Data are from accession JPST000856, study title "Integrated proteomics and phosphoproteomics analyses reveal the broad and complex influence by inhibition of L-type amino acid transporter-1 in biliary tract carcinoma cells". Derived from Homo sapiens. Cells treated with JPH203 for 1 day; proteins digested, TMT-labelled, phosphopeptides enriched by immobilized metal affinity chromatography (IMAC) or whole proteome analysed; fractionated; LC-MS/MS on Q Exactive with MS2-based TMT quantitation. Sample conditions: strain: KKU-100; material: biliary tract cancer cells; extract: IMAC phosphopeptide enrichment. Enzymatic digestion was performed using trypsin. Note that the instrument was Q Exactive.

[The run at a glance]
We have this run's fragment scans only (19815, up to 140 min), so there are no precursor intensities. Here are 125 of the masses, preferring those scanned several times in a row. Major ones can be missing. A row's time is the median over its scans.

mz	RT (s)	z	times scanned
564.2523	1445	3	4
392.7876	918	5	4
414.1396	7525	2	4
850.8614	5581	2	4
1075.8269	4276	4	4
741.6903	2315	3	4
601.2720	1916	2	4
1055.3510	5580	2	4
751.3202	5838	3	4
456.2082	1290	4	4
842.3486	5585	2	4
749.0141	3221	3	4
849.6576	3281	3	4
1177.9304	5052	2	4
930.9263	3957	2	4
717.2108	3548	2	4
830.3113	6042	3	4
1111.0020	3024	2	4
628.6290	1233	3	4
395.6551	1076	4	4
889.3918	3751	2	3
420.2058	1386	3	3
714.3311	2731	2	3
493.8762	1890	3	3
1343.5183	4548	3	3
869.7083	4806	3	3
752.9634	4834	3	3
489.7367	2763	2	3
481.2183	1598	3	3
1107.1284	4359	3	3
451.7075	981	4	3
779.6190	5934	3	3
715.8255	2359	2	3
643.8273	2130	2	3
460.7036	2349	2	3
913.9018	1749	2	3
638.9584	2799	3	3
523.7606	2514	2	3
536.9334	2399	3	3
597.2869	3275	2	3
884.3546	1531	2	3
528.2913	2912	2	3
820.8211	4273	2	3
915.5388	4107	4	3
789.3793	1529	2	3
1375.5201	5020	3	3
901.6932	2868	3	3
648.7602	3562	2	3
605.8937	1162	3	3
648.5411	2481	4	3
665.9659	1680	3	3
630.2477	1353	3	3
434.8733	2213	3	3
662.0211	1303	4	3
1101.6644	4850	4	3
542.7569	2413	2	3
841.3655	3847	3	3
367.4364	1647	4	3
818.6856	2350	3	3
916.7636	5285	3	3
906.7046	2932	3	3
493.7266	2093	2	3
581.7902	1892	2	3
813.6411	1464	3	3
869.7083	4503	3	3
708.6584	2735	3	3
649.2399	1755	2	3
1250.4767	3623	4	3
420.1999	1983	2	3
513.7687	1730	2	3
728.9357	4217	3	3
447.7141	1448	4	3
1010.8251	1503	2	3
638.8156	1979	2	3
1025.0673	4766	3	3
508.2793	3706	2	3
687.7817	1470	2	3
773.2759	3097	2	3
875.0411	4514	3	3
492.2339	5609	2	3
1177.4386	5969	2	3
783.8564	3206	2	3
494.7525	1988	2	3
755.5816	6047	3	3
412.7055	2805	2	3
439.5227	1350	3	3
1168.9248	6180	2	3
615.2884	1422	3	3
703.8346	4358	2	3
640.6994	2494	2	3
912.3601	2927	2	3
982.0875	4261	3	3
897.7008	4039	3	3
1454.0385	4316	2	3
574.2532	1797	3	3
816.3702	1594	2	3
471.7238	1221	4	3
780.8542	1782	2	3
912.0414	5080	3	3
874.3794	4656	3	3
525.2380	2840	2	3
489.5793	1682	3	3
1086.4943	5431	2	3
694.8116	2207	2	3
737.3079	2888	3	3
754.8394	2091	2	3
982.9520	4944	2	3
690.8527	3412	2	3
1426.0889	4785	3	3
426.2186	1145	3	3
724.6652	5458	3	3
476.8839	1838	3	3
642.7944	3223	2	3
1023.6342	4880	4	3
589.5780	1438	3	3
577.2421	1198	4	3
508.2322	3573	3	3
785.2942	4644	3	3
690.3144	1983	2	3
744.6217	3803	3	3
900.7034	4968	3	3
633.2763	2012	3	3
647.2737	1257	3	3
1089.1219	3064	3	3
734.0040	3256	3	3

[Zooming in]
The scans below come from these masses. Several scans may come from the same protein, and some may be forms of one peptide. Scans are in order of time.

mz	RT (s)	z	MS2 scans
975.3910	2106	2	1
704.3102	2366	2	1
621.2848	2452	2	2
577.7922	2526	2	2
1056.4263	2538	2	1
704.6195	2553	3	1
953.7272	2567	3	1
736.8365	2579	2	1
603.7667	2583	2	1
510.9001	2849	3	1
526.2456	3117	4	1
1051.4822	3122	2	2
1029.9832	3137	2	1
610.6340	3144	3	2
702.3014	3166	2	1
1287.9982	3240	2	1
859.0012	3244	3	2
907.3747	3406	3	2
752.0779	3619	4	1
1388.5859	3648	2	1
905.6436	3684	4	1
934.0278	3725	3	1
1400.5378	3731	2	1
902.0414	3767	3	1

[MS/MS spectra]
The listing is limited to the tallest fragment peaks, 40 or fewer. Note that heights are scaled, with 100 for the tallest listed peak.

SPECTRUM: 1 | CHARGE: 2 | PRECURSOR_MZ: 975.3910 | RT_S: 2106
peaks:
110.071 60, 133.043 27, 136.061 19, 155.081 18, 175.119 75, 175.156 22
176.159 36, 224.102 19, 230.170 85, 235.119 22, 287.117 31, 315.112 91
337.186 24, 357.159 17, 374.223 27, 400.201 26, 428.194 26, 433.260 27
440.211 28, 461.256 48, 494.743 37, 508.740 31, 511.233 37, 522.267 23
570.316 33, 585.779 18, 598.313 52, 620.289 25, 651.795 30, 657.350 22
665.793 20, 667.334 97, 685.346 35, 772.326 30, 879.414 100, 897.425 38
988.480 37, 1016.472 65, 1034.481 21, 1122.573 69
Peak assignments:
374.223 b2
461.256 b3
598.313 b4
772.326 y7-64
667.334 b5-98
879.414 b7-98
440.211 b7-98^2
1016.472 b8-98
508.740 b8-98^2
585.779 b10-98^2
665.793 b11-98^2
433.260 a3
570.316 a4
315.112 PGC(+57.02) internal
428.194 PGC(+57.02)L internal
110.071 H immonium
133.043 C(cam) immonium
230.170 whole tag
Peptide call: (+229.16)-GSSHS(+79.97)PDHPGC(+57.02)LM(+15.99)EN, high, 99%
From: Snurportin-1 (SNUPN, O95149)

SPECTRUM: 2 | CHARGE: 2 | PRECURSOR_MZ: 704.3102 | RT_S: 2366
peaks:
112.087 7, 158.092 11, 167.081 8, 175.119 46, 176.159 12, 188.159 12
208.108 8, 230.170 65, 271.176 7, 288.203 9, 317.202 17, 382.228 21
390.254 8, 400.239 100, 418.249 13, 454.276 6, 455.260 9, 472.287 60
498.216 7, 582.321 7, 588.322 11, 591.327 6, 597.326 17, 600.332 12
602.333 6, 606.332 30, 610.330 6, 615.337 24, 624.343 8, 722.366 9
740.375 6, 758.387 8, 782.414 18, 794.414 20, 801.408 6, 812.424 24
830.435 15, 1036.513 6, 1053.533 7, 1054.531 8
Peak assignments:
175.119 y1
288.203 y2
472.287 y4
317.202 b1
498.216 b2
158.092 y1-17
271.176 y2-17
454.276 y4-18
455.260 y4-17
812.424 y8-98
400.239 b2-98
112.087 R-17 immonium
230.170 whole tag
Peptide call: (+229.16)-ST(+79.97)PSSS(+79.97)PSLR, medium, 65%; or (+229.16)-STPSS(+79.97)S(+79.97)PSLR, very low, 10%; or (+229.16)-ST(+79.97)PSS(+79.97)SPSLR, very low, 5%; or (+229.16)-ST(+79.97)PS(+79.97)SSPSLR, very low, 5%
From: Protein Aster-A (GRAMD1A, Q96CP6)

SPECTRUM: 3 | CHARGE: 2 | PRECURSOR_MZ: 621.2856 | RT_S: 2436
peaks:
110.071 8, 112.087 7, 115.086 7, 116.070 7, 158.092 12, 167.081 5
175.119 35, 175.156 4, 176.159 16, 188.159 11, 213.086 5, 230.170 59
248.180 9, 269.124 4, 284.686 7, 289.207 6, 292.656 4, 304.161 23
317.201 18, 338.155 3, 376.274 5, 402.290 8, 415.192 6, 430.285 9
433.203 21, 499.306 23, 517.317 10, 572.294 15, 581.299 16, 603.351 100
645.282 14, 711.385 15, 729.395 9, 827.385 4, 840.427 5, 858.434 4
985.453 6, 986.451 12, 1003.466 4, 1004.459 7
Peak assignments:
175.119 y1
304.161 y2
433.203 y3
645.282 y5
317.201 b1
430.285 b2
158.092 y1-17
415.192 y3-18
827.385 y7-98
499.306 b3-98
711.385 b5-98
840.427 b6-98
289.207 a1
402.290 a2
572.294 precursor-98^2
112.087 R-17 immonium
230.170 whole tag
Peptide call: (+229.16)-SLS(+79.97)PDEER, high, 99%
From: Telomere-associated protein RIF1 (RIF1, Q5UIP0)

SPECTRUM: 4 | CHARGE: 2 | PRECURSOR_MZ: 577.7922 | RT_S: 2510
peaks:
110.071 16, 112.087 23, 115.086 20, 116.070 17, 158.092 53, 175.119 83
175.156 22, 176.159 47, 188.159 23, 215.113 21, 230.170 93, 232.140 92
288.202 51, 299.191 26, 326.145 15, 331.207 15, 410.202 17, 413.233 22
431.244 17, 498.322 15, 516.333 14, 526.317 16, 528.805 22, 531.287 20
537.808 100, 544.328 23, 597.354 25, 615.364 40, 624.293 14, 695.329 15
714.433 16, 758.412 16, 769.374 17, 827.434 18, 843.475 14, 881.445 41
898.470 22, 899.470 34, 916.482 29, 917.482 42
Peak assignments:
175.119 y1
232.140 y2
531.287 y5
758.412 y7
624.293 b3
695.329 b4
158.092 y1-17
215.113 y2-17
413.233 b2-98
526.317 b3-98
597.354 b4-98
528.805 precursor-98^2
112.087 R-17 immonium
230.170 whole tag
Peptide call: (+229.16)-S(+79.97)NIAVEGR, high, 99%
From: DENN domain-containing protein 1A (DENND1A, Q8TEH3)

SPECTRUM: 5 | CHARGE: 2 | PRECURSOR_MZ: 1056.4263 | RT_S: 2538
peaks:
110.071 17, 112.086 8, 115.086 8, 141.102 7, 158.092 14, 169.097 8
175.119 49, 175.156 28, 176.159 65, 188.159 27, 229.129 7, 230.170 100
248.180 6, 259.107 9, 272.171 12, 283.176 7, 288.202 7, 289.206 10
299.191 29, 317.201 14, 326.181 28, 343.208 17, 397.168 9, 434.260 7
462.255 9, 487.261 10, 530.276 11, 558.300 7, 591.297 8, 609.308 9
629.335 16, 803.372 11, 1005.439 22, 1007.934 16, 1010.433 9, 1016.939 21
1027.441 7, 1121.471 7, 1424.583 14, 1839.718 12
Peak assignments:
175.119 y1
343.208 y3
487.261 y5
558.300 y6
629.335 y7
1005.439 y10
397.168 b1
158.092 y1-17
229.129 y2-17
326.181 y3-17
462.255 b2-98
591.297 b3-98
112.086 R-17 immonium
230.170 whole tag
Peptide call: (+229.16)-S(+79.97)YESSEDC(+57.02)SEAAGSPAR, low, 55%; or (+229.16)-SYES(+79.97)SEDC(+57.02)SEAAGSPAR, very low, 25%; or (+229.16)-SYESS(+79.97)EDC(+57.02)SEAAGSPAR, very low, 15%
From: RNA demethylase ALKBH5 (ALKBH5, Q6P6C2)

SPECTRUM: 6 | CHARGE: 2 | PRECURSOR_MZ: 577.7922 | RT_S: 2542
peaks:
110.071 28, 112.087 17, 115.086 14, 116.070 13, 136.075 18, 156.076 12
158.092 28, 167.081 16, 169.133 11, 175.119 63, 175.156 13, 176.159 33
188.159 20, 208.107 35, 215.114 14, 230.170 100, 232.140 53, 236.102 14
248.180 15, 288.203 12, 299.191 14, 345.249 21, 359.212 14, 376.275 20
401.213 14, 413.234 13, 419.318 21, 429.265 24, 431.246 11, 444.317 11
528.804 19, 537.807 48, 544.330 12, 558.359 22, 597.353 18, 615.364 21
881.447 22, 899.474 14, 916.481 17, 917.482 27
Peak assignments:
175.119 y1
232.140 y2
158.092 y1-17
215.114 y2-17
413.234 b2-98
597.353 b4-98
528.804 precursor-98^2
112.087 R-17 immonium
230.170 whole tag
Peptide call: (+229.16)-S(+79.97)NIAVEGR, high, 99%
From: DENN domain-containing protein 1A (DENND1A, Q8TEH3)

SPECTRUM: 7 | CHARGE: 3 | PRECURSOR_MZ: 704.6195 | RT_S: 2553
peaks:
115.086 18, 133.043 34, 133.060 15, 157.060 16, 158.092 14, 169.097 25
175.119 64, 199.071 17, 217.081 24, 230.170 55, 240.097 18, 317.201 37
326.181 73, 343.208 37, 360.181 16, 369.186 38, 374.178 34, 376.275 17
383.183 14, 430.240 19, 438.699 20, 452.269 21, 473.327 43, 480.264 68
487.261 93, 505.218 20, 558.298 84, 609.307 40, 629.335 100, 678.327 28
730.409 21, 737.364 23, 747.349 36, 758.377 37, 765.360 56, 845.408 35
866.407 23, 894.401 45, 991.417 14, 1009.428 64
Peak assignments:
175.119 y1
343.208 y3
430.240 y4
487.261 y5
558.298 y6
629.335 y7
758.377 y8
845.408 y9
317.201 b1
480.264 b2
609.307 b3
158.092 y1-17
326.181 y3-17
678.327 b4-98
765.360 b5-98
894.401 b6-98
1009.428 b7-98
452.269 a2
169.097 PA internal
199.071 SE-18 internal
217.081 SE internal
133.043 C(cam) immonium
230.170 whole tag
Peptide call: (+229.16)-SYES(+79.97)SEDC(+57.02)SEAAGSPAR, low, 60%; or (+229.16)-SYESS(+79.97)EDC(+57.02)SEAAGSPAR, very low, 35%
From: RNA demethylase ALKBH5 (ALKBH5, Q6P6C2)

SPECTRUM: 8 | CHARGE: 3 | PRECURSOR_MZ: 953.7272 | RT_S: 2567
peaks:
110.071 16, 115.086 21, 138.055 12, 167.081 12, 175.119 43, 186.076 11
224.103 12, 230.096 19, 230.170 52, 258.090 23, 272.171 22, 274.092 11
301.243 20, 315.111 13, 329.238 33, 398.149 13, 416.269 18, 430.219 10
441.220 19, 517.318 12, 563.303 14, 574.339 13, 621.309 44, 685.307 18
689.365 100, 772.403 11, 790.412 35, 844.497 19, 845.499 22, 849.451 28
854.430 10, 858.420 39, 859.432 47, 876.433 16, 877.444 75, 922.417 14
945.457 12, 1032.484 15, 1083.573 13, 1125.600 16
Peak assignments:
175.119 y1
441.220 y3
685.307 y5
329.238 b1
416.269 b2
517.318 b3
574.339 b4
689.365 b5
790.412 b6
877.444 b7
621.309 y5-64
922.417 y8-98
772.403 b6-18
859.432 b7-18
301.243 a1
849.451 a7
230.096 PC(+57.02)-28 internal
258.090 PC(+57.02) internal
315.111 PC(+57.02)G internal
110.071 H immonium
230.170 whole tag
Peptide call: (+229.16)-VSTGDTSPC(+57.02)GTEEDSSPAS(+79.97)PM(+15.99)HER, fairly high, 85%; or anything else, very low, 15%
From: Uncharacterized protein KIAA0930 (KIAA0930, Q6ICG6)

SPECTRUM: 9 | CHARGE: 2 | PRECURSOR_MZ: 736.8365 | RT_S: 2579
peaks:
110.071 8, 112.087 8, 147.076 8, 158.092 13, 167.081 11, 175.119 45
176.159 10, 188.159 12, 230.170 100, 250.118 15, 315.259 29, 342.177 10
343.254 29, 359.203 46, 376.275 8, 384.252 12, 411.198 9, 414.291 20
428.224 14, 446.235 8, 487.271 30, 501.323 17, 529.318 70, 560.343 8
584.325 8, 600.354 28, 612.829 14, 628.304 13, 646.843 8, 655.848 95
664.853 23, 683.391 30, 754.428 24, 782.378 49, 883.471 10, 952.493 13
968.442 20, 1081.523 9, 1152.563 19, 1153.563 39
Peak assignments:
175.119 y1
359.203 y3
343.254 b1
414.291 b2
529.318 b3
600.354 b4
158.092 y1-17
342.177 y3-17
428.224 y4-98
628.304 y6-98
683.391 b5-64
754.428 b6-64
883.471 b7-64
315.259 a1
501.323 a3
112.087 R-17 immonium
230.170 whole tag
Peptide call: (+229.16)-LADAM(+15.99)AES(+79.97)PSR, high, 99%
From: BCAS3 microtubule associated cell migration factor (BCAS3, Q9H6U6)

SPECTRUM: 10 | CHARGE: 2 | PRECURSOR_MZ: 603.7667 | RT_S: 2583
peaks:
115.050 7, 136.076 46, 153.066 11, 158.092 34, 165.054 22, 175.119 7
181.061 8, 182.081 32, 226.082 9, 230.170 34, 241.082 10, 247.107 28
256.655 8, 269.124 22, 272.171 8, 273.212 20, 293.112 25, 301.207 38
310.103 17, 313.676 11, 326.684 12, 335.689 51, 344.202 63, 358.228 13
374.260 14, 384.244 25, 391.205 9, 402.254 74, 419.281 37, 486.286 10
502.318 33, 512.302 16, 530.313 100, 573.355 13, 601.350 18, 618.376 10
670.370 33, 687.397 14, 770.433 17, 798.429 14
Peak assignments:
182.081 y1
301.207 b1
402.254 b2
530.313 b3
601.350 b4
293.112 y2-18
384.244 b2-18
512.302 b3-18
670.370 b5-98
798.429 b6-98
273.212 a1
374.260 a2
502.318 a3
573.355 a4
136.076 Y immonium
230.170 whole tag
Peptide call: (+229.16)-ATQAS(+79.97)QEY, high, 99%
From: Histone H2AX (H2AX, P16104)

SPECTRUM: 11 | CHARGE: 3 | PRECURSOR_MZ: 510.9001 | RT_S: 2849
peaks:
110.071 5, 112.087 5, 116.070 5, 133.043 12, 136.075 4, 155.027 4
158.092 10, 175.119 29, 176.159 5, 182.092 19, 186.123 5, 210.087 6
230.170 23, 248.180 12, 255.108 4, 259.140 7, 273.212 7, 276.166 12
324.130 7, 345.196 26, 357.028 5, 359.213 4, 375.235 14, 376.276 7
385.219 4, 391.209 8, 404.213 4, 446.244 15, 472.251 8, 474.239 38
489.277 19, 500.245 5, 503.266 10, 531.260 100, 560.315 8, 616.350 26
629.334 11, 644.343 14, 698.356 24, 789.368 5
Peak assignments:
175.119 y1
276.166 y2
375.235 y3
489.277 y4
560.315 y5
345.196 b1
474.239 b2
531.260 b3
644.343 b4
158.092 y1-17
259.140 y2-17
472.251 y4-17
629.334 y6-98
789.368 y7-98
446.244 a2
503.266 a3
616.350 a4
112.087 R-17 immonium
133.043 C(cam) immonium
230.170 whole tag
Peptide call: (+229.16)-DEGLC(+57.02)S(+79.97)ANVTR, high, 99%
From: Tissue factor pathway inhibitor 2 (TFPI2, P48307)

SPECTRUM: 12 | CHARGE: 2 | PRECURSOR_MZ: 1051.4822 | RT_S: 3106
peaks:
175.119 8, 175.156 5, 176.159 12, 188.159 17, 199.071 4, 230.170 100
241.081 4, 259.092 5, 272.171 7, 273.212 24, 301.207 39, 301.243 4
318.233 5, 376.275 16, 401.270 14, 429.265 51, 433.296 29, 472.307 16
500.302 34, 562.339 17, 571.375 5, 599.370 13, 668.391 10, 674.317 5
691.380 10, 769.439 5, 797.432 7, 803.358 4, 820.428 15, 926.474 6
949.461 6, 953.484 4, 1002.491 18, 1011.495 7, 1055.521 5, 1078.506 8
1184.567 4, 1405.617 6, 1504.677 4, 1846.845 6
Peak assignments:
376.275 y1
433.296 y2
562.339 y3
691.380 y4
820.428 y5
949.461 y6
1078.506 y7
301.207 b1
429.265 b2
500.302 b3
599.370 b4
1405.617 y10-98
1504.677 y11-98
668.391 b5-98
797.432 b6-98
926.474 b7-98
1055.521 b8-98
1184.567 b9-98
273.212 a1
401.270 a2
472.307 a3
571.375 a4
1002.491 precursor-98^2
241.081 EE-18 internal
259.092 EE internal
230.170 whole tag
Peptide call: (+229.16)-AQAVS(+79.97)EEEEEEEGK(+229.16), high, 99%
From: ATP-dependent RNA helicase DDX24 (DDX24, Q9GZR7)

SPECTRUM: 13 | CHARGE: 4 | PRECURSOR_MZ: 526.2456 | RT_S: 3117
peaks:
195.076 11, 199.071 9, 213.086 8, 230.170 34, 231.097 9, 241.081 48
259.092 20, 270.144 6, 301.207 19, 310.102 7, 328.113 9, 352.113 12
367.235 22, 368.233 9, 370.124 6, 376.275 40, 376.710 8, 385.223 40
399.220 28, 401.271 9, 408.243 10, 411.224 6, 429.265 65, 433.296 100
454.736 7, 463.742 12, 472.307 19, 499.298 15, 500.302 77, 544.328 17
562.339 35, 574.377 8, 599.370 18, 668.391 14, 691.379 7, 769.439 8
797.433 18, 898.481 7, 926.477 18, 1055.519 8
Same neutral mass as scan 12, in a different charge state and at about the same time. Shared peaks include that scan's b1, b2, b3, b4, y1, y2, y3 and y4.
Peak assignments:
376.275 y1
433.296 y2
562.339 y3
691.379 y4
301.207 b1
429.265 b2
500.302 b3
599.370 b4
544.328 y3-18
668.391 b5-98
797.433 b6-98
926.477 b7-98
1055.519 b8-98
401.271 a2
472.307 a3
231.097 EE-28 internal
241.081 EE-18 internal
259.092 EE internal
230.170 whole tag
Peptide call: (+229.16)-AQAVS(+79.97)EEEEEEEGK(+229.16), high, 99%
From: ATP-dependent RNA helicase DDX24 (DDX24, Q9GZR7)

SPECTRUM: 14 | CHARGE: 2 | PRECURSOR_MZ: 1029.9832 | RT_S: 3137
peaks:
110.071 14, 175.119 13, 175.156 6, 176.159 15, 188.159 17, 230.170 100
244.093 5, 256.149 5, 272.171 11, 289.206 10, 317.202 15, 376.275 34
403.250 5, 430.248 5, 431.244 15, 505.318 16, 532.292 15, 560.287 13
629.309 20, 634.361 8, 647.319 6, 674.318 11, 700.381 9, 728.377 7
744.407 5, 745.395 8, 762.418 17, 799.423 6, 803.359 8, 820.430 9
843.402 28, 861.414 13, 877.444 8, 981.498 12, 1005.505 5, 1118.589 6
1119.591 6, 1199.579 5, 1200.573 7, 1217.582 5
Peak assignments:
376.275 y1
505.318 y2
634.361 y3
762.418 y4
877.444 y5
1005.505 y6
1118.589 y7
317.202 b1
431.244 b2
560.287 b3
744.407 y4-18
745.395 y4-17
629.309 b4-98
728.377 b5-98
843.402 b6-98
1199.579 b9-98
289.206 a1
403.250 a2
532.292 a3
244.093 NE internal
230.170 whole tag
1119.591 y7 iso1
1200.573 b9-98 iso1
Peptide call: (+229.16)-SNES(+79.97)VDIQDQEEK(+229.16), high, 99%
From: Telomere-associated protein RIF1 (RIF1, Q5UIP0)

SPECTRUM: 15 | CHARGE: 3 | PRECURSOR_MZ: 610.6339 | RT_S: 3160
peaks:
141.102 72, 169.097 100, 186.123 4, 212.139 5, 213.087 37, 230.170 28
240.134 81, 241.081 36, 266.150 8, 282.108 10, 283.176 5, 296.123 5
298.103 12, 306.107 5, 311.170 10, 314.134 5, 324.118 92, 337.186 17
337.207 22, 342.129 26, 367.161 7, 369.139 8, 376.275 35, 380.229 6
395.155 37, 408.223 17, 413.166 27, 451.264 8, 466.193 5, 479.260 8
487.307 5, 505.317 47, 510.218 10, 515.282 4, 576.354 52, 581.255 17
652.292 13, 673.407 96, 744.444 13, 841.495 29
Peak assignments:
376.275 y1
505.317 y2
576.354 y3
673.407 y4
337.207 y4^2
744.444 y5
841.495 y6
487.307 y2-18
241.081 b2-98
342.129 b3-98
413.166 b4-98
510.218 b5-98
581.255 b6-98
652.292 b7-98
141.102 AP-28 internal
169.097 AP internal
240.134 APA internal
266.150 PAP internal
311.170 APAA internal
337.186 PAAP internal
408.223 PAAPA internal
479.260 PAAPAA internal
230.170 whole tag
Peptide call: (+42.01)-S(+79.97)ETAPAAPAAPAPAEK(+229.16), medium, 65%; or (+42.01)-SET(+79.97)APAAPAAPAPAEK(+229.16), very low, 30%
From: Histone H1.4 (H1-4, P10412)

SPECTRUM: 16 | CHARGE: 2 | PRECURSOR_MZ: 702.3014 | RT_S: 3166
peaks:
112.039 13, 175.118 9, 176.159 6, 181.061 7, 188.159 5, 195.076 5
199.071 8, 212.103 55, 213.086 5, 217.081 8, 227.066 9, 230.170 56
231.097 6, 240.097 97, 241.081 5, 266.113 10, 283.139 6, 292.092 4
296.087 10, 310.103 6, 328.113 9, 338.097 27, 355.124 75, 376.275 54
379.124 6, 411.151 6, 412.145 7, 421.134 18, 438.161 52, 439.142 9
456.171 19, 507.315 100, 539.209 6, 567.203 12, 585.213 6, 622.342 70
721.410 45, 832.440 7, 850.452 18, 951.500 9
Peak assignments:
376.275 y1
507.315 y2
622.342 y3
721.410 y4
850.452 y5
951.500 y6
832.440 y5-18
240.097 b2-98
355.124 b3-98
456.171 b4-98
585.213 b5-98
199.071 DT-18 internal
213.086 TE-18 internal
217.081 DT internal
231.097 TE internal
230.170 whole tag
Peptide call: (+42.01)-S(+79.97)QDTEVDMK(+229.16), high, 99%
From: Amino acid transporter heavy chain SLC3A2 (SLC3A2, P08195)

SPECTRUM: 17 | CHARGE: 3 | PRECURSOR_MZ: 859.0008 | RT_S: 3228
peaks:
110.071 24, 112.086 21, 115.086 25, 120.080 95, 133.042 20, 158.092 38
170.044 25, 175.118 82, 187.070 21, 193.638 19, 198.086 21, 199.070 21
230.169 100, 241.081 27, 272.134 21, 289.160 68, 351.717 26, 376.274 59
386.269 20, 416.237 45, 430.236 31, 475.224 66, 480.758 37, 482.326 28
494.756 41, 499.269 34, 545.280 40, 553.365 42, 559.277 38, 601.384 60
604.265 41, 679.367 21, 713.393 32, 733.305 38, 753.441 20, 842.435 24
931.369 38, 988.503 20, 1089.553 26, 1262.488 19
Peak assignments:
175.118 y1
289.160 y3
475.224 y5
604.265 y6
733.305 y7
386.269 b1
193.638 b1^2
430.236 b5^2
988.503 b6
494.756 b6^2
559.277 b7^2
158.092 y1-17
272.134 y3-17
931.369 y9-98
482.326 b2-17
553.365 b3-17
713.393 b4-17
842.435 b5-17
187.070 EG internal
112.086 R-17 immonium
120.080 F immonium
133.042 C(cam) immonium
230.169 whole tag
Peptide call: (+229.16)-RIAC(+57.02)EEEFS(+79.97)DS(+79.97)EEEGEGGR, high, 99%
From: Histone deacetylase 1 (HDAC1, Q13547)

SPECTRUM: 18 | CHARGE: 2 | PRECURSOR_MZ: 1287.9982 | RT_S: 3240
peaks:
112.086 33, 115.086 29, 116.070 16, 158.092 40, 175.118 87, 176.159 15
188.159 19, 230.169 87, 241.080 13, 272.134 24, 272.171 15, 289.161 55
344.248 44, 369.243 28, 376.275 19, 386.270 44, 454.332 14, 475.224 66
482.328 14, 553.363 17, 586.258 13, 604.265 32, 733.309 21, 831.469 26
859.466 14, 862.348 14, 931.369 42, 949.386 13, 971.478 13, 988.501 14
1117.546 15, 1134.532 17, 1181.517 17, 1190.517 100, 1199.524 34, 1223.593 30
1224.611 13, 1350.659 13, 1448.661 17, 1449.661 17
Same neutral mass as scan 17, in a different charge state and at about the same time. Recurring here: scan 17's b1, b6, y1, y3, y5, y6 and y7.
Peak assignments:
175.118 y1
289.161 y3
475.224 y5
604.265 y6
733.309 y7
862.348 y8
386.270 b1
859.466 b5
988.501 b6
1117.546 b7
158.092 y1-17
272.134 y3-17
586.258 y6-18
931.369 y9-98
482.328 b2-17
553.363 b3-17
971.478 b6-17
1448.661 b10-98
831.469 a5
112.086 R-17 immonium
230.169 whole tag
1449.661 b10-98 iso1
Peptide call: (+229.16)-RIAC(+57.02)EEEFS(+79.97)DS(+79.97)EEEGEGGR, high, 99%
From: Histone deacetylase 1 (HDAC1, Q13547)

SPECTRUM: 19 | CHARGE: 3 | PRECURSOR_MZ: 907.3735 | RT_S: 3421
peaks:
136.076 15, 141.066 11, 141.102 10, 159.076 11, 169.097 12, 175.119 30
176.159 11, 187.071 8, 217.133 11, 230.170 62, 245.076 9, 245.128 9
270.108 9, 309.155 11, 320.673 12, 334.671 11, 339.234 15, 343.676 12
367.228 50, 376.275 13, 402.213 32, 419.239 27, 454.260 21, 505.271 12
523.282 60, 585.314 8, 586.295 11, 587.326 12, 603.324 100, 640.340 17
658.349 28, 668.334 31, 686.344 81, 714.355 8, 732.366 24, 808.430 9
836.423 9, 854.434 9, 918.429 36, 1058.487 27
Peak assignments:
175.119 y1
419.239 y3
603.324 y5
732.366 y6
918.429 y8
367.228 b1
454.260 b2
402.213 y3-17
245.128 y4-17^2
585.314 y5-18
586.295 y5-17
714.355 y6-18
1058.487 y10-64
523.282 b3-98
686.344 b4-98
343.676 b4-98^2
854.434 b6-98
339.234 a1
141.066 GT-18 internal
141.102 PA-28 internal
159.076 GT internal
169.097 PA internal
187.071 EG internal
245.076 ED internal
136.076 Y immonium
230.170 whole tag
Peptide call: (+229.16)-HSS(+79.97)YPAGTEDDEGM(+15.99)GEEPSPFR, fairly high, 85%; or anything else, very low, 15%
From: Bcl2-associated agonist of cell death (BAD, Q92934)

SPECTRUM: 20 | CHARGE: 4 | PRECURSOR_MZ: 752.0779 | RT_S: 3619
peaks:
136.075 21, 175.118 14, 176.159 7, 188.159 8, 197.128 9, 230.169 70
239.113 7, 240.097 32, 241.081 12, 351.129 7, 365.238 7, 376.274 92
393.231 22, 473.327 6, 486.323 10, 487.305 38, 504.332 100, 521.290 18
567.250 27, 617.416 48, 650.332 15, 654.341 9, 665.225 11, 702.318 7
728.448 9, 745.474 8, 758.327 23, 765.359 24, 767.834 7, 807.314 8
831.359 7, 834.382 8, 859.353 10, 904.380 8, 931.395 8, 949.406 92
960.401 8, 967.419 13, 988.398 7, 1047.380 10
Peak assignments:
376.274 y1
504.332 y2
617.416 y3
745.474 y4
393.231 b1
521.290 b2
650.332 b3
765.359 b4
1047.380 b6
486.323 y2-18
487.305 y2-17
728.448 y4-17
834.382 b5-98
949.406 b6-98
807.314 b11-98^2
365.238 a1
665.225 PERS(+79.97)D internal
136.075 Y immonium
230.169 whole tag
Peptide call: (+229.16)-YQEDS(+79.97)DPERS(+79.97)DYEEQQLQK(+229.16), fairly high, 85%; or (+229.16)-YQEDS(+79.97)DPERSDY(+79.97)EEQQLQK(+229.16), very low, 10%; or (+229.16)-YQEDSDPERS(+79.97)DY(+79.97)EEQQLQK(+229.16), very low, 5%
From: RNA demethylase ALKBH5 (ALKBH5, Q6P6C2)

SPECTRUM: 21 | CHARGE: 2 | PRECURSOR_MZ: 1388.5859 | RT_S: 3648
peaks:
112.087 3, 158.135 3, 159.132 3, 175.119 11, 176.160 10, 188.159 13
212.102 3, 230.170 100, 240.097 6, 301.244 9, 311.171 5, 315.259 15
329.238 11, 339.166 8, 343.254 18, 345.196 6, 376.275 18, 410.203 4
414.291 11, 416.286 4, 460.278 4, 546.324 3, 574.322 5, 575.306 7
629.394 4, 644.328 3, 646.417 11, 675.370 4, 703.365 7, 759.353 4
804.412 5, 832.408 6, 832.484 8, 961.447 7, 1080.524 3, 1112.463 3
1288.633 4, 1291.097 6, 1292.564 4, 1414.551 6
Peak assignments:
376.275 y1
646.417 y4
832.484 y6
343.254 b1
414.291 b2
574.322 b3
703.365 b4
832.408 b5
961.447 b6
629.394 y4-17
1288.633 y10-98
1292.564 b9-98
315.259 a1
546.324 a3
675.370 a4
804.412 a5
112.087 R-17 immonium
230.170 whole tag
Peptide call: (+229.16)-IAC(+57.02)EEEFS(+79.97)DS(+79.97)EEEGEGGRK(+229.16), fairly high, 90%
From: Histone deacetylase 1 (HDAC1, Q13547)

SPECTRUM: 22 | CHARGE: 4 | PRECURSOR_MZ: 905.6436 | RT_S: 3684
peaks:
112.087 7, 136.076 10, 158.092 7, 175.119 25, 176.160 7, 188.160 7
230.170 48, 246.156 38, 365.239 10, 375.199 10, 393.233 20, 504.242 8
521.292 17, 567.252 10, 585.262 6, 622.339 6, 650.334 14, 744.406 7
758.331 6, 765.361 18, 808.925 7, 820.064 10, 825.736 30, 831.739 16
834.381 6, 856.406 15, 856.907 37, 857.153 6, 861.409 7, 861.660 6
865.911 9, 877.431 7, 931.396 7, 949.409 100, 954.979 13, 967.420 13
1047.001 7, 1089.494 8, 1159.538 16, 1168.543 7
Compared with scan 20, this peptide measures about 614.26 Da heavier. Recurring here: that scan's b1, b2, b3 and b4.
Peak assignments:
175.119 y1
246.156 y2
375.199 y3
504.242 y4
744.406 y10^2
808.925 y11^2
954.979 y13^2
393.233 b1
521.292 b2
650.334 b3
765.361 b4
158.092 y1-17
1047.001 y15-98^2
834.381 b5-98
949.409 b6-98
365.239 a1
622.339 a3
112.087 R-17 immonium
136.076 Y immonium
230.170 whole tag
Peptide call: (+229.16)-YQEDS(+79.97)DPERS(+79.97)DYEEQQLQK(+229.16)EEEAR, fairly high, 85%; or (+229.16)-YQEDSDPERS(+79.97)DY(+79.97)EEQQLQK(+229.16)EEEAR, very low, 15%
From: RNA demethylase ALKBH5 (ALKBH5, Q6P6C2)

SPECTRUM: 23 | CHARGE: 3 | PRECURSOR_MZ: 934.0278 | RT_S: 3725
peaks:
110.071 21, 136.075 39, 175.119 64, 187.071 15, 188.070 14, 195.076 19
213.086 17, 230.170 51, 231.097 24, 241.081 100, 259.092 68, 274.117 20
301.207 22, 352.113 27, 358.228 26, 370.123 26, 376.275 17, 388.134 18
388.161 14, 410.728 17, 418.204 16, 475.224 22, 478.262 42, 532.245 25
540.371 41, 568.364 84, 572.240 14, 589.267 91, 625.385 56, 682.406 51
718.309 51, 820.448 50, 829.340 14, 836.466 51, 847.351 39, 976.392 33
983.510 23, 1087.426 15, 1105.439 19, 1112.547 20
Peak assignments:
175.119 y1
418.204 y4
475.224 y5
532.245 y6
589.267 y7
718.309 y8
847.351 y9
976.392 y10
1105.439 y11
301.207 b1
358.228 b2
568.364 b4
625.385 b5
682.406 b6
572.240 y7-17
829.340 y9-18
1087.426 y11-18
540.371 a4
187.071 EG internal
231.097 EE-28 internal
241.081 EE-18 internal
259.092 EE internal
370.123 EEE-18 internal
388.134 EEE internal
136.075 Y immonium
230.170 whole tag
Peptide call: (+229.16)-AGPLGGS(+79.97)S(+79.97)YEEEEEEEEGGGGGER, low, 40%; or (+229.16)-AGPLGGS(+79.97)SY(+79.97)EEEEEEEEGGGGGER, very low, 30%; or (+229.16)-AGPLGGSS(+79.97)Y(+79.97)EEEEEEEEGGGGGER, very low, 25%
From: Nectin-1 (NECTIN1, Q15223)

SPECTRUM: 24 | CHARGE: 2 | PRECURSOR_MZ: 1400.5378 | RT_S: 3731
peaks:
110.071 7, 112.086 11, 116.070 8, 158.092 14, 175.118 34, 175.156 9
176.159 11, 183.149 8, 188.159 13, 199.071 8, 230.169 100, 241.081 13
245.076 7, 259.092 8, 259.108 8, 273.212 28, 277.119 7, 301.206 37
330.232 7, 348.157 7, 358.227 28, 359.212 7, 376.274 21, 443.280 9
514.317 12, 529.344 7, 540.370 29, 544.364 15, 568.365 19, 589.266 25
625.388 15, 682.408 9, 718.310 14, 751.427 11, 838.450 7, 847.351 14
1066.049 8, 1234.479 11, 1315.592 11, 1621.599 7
Peak assignments:
175.118 y1
589.266 y7
718.310 y8
847.351 y9
1234.479 y12
1621.599 y15
301.206 b1
358.227 b2
568.365 b4
625.388 b5
682.408 b6
158.092 y1-17
751.427 b7-98
273.212 a1
330.232 a2
540.370 a4
241.081 EE-18 internal
259.092 EE internal
112.086 R-17 immonium
230.169 whole tag
Peptide call: (+229.16)-AGPLGGS(+79.97)SY(+79.97)EEEEEEEEGGGGGER, low, 50%; or (+229.16)-AGPLGGSS(+79.97)Y(+79.97)EEEEEEEEGGGGGER, very low, 25%; or (+229.16)-AGPLGGS(+79.97)S(+79.97)YEEEEEEEEGGGGGER, very low, 20%
From: Nectin-1 (NECTIN1, Q15223)

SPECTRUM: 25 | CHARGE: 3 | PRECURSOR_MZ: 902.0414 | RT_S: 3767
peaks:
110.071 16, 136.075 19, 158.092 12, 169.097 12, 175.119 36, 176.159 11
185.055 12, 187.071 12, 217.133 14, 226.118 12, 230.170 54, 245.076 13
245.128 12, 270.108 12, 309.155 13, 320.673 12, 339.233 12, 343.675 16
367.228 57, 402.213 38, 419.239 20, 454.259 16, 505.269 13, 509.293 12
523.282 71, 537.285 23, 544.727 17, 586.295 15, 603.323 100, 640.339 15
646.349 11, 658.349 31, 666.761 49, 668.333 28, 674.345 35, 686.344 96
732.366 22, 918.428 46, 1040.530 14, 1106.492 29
Against scan 19, this peptide measures about 16.00 Da lighter. The peaks in common include scan 19's b1, b2, y1, y3, y5, y6 and y8.
Peak assignments:
175.119 y1
419.239 y3
603.323 y5
732.366 y6
918.428 y8
1106.492 y10
367.228 b1
454.259 b2
158.092 y1-17
402.213 y3-17
245.128 y4-17^2
586.295 y5-17
523.282 b3-98
686.344 b4-98
343.675 b4-98^2
339.233 a1
169.097 PA internal
187.071 EG internal
226.118 PAG internal
245.076 ED internal
110.071 H immonium
136.075 Y immonium
230.170 whole tag
Peptide call: (+229.16)-HSS(+79.97)YPAGTEDDEGMGEEPSPFR, fairly high, 85%; or anything else, very low, 15%
From: Bcl2-associated agonist of cell death (BAD, Q92934)

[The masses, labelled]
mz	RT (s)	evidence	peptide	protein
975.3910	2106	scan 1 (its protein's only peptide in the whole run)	(+229.16)-GSSHS(+79.97)PDHPGC(+57.02)LM(+15.99)EN	SNUPN (rests on one peptide)
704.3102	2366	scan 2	(+229.16)-ST(+79.97)PSSS(+79.97)PSLR (site uncertain)	GRAMD1A
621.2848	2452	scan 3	(+229.16)-SLS(+79.97)PDEER	RIF1
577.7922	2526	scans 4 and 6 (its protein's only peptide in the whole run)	(+229.16)-S(+79.97)NIAVEGR	DENND1A (rests on one peptide)
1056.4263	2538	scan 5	(+229.16)-S(+79.97)YESSEDC(+57.02)SEAAGSPAR (site uncertain)	ALKBH5
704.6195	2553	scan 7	(+229.16)-SYES(+79.97)SEDC(+57.02)SEAAGSPAR (site uncertain)	ALKBH5
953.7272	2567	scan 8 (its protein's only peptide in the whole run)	(+229.16)-VSTGDTSPC(+57.02)GTEEDSSPAS(+79.97)PM(+15.99)HER	KIAA0930 (rests on one peptide)
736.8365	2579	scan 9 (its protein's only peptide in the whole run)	(+229.16)-LADAM(+15.99)AES(+79.97)PSR	BCAS3 (rests on one peptide)
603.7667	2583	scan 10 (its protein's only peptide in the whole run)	(+229.16)-ATQAS(+79.97)QEY	H2AX (rests on one peptide)
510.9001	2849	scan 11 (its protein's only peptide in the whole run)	(+229.16)-DEGLC(+57.02)S(+79.97)ANVTR	TFPI2 (rests on one peptide)
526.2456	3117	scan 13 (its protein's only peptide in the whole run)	(+229.16)-AQAVS(+79.97)EEEEEEEGK(+229.16)	DDX24 (rests on one peptide)
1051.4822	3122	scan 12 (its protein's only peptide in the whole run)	(+229.16)-AQAVS(+79.97)EEEEEEEGK(+229.16)	DDX24 (rests on one peptide)
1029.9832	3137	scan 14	(+229.16)-SNES(+79.97)VDIQDQEEK(+229.16)	RIF1
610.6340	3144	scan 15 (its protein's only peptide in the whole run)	(+42.01)-S(+79.97)ETAPAAPAAPAPAEK(+229.16) (site uncertain)	H1-4 (rests on one peptide)
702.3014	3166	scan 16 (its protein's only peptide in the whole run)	(+42.01)-S(+79.97)QDTEVDMK(+229.16)	SLC3A2 (rests on one peptide)
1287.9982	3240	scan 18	(+229.16)-RIAC(+57.02)EEEFS(+79.97)DS(+79.97)EEEGEGGR	HDAC1
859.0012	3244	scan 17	(+229.16)-RIAC(+57.02)EEEFS(+79.97)DS(+79.97)EEEGEGGR	HDAC1
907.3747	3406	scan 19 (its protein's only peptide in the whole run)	(+229.16)-HSS(+79.97)YPAGTEDDEGM(+15.99)GEEPSPFR	BAD (rests on one peptide)
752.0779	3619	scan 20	(+229.16)-YQEDS(+79.97)DPERS(+79.97)DYEEQQLQK(+229.16) (site uncertain)	ALKBH5
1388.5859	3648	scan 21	(+229.16)-IAC(+57.02)EEEFS(+79.97)DS(+79.97)EEEGEGGRK(+229.16)	HDAC1
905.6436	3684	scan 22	(+229.16)-YQEDS(+79.97)DPERS(+79.97)DYEEQQLQK(+229.16)EEEAR (site uncertain)	ALKBH5
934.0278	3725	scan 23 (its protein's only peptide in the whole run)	(+229.16)-AGPLGGS(+79.97)S(+79.97)YEEEEEEEEGGGGGER (site uncertain)	NECTIN1 (rests on one peptide)
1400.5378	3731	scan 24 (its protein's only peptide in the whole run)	(+229.16)-AGPLGGS(+79.97)SY(+79.97)EEEEEEEEGGGGGER (site uncertain)	NECTIN1 (rests on one peptide)
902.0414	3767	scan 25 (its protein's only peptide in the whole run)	(+229.16)-HSS(+79.97)YPAGTEDDEGMGEEPSPFR	BAD (rests on one peptide)

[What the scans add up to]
- Scans 3 and 14: 2 peptides of Telomere-associated protein RIF1 (RIF1, Q5UIP0). These scans cover residues 1576-1588 and 2391-2398 of its 2472 residues.
- Scans 5, 7, 20 and 22: 3 peptides of RNA demethylase ALKBH5 (ALKBH5, Q6P6C2). These scans cover residues 60-83 and 371-387 of its 394 residues.
- Scans 17, 18 and 21: 2 peptides of Histone deacetylase 1 (HDAC1, Q13547). These scans cover residues 413-432 of its 482 residues.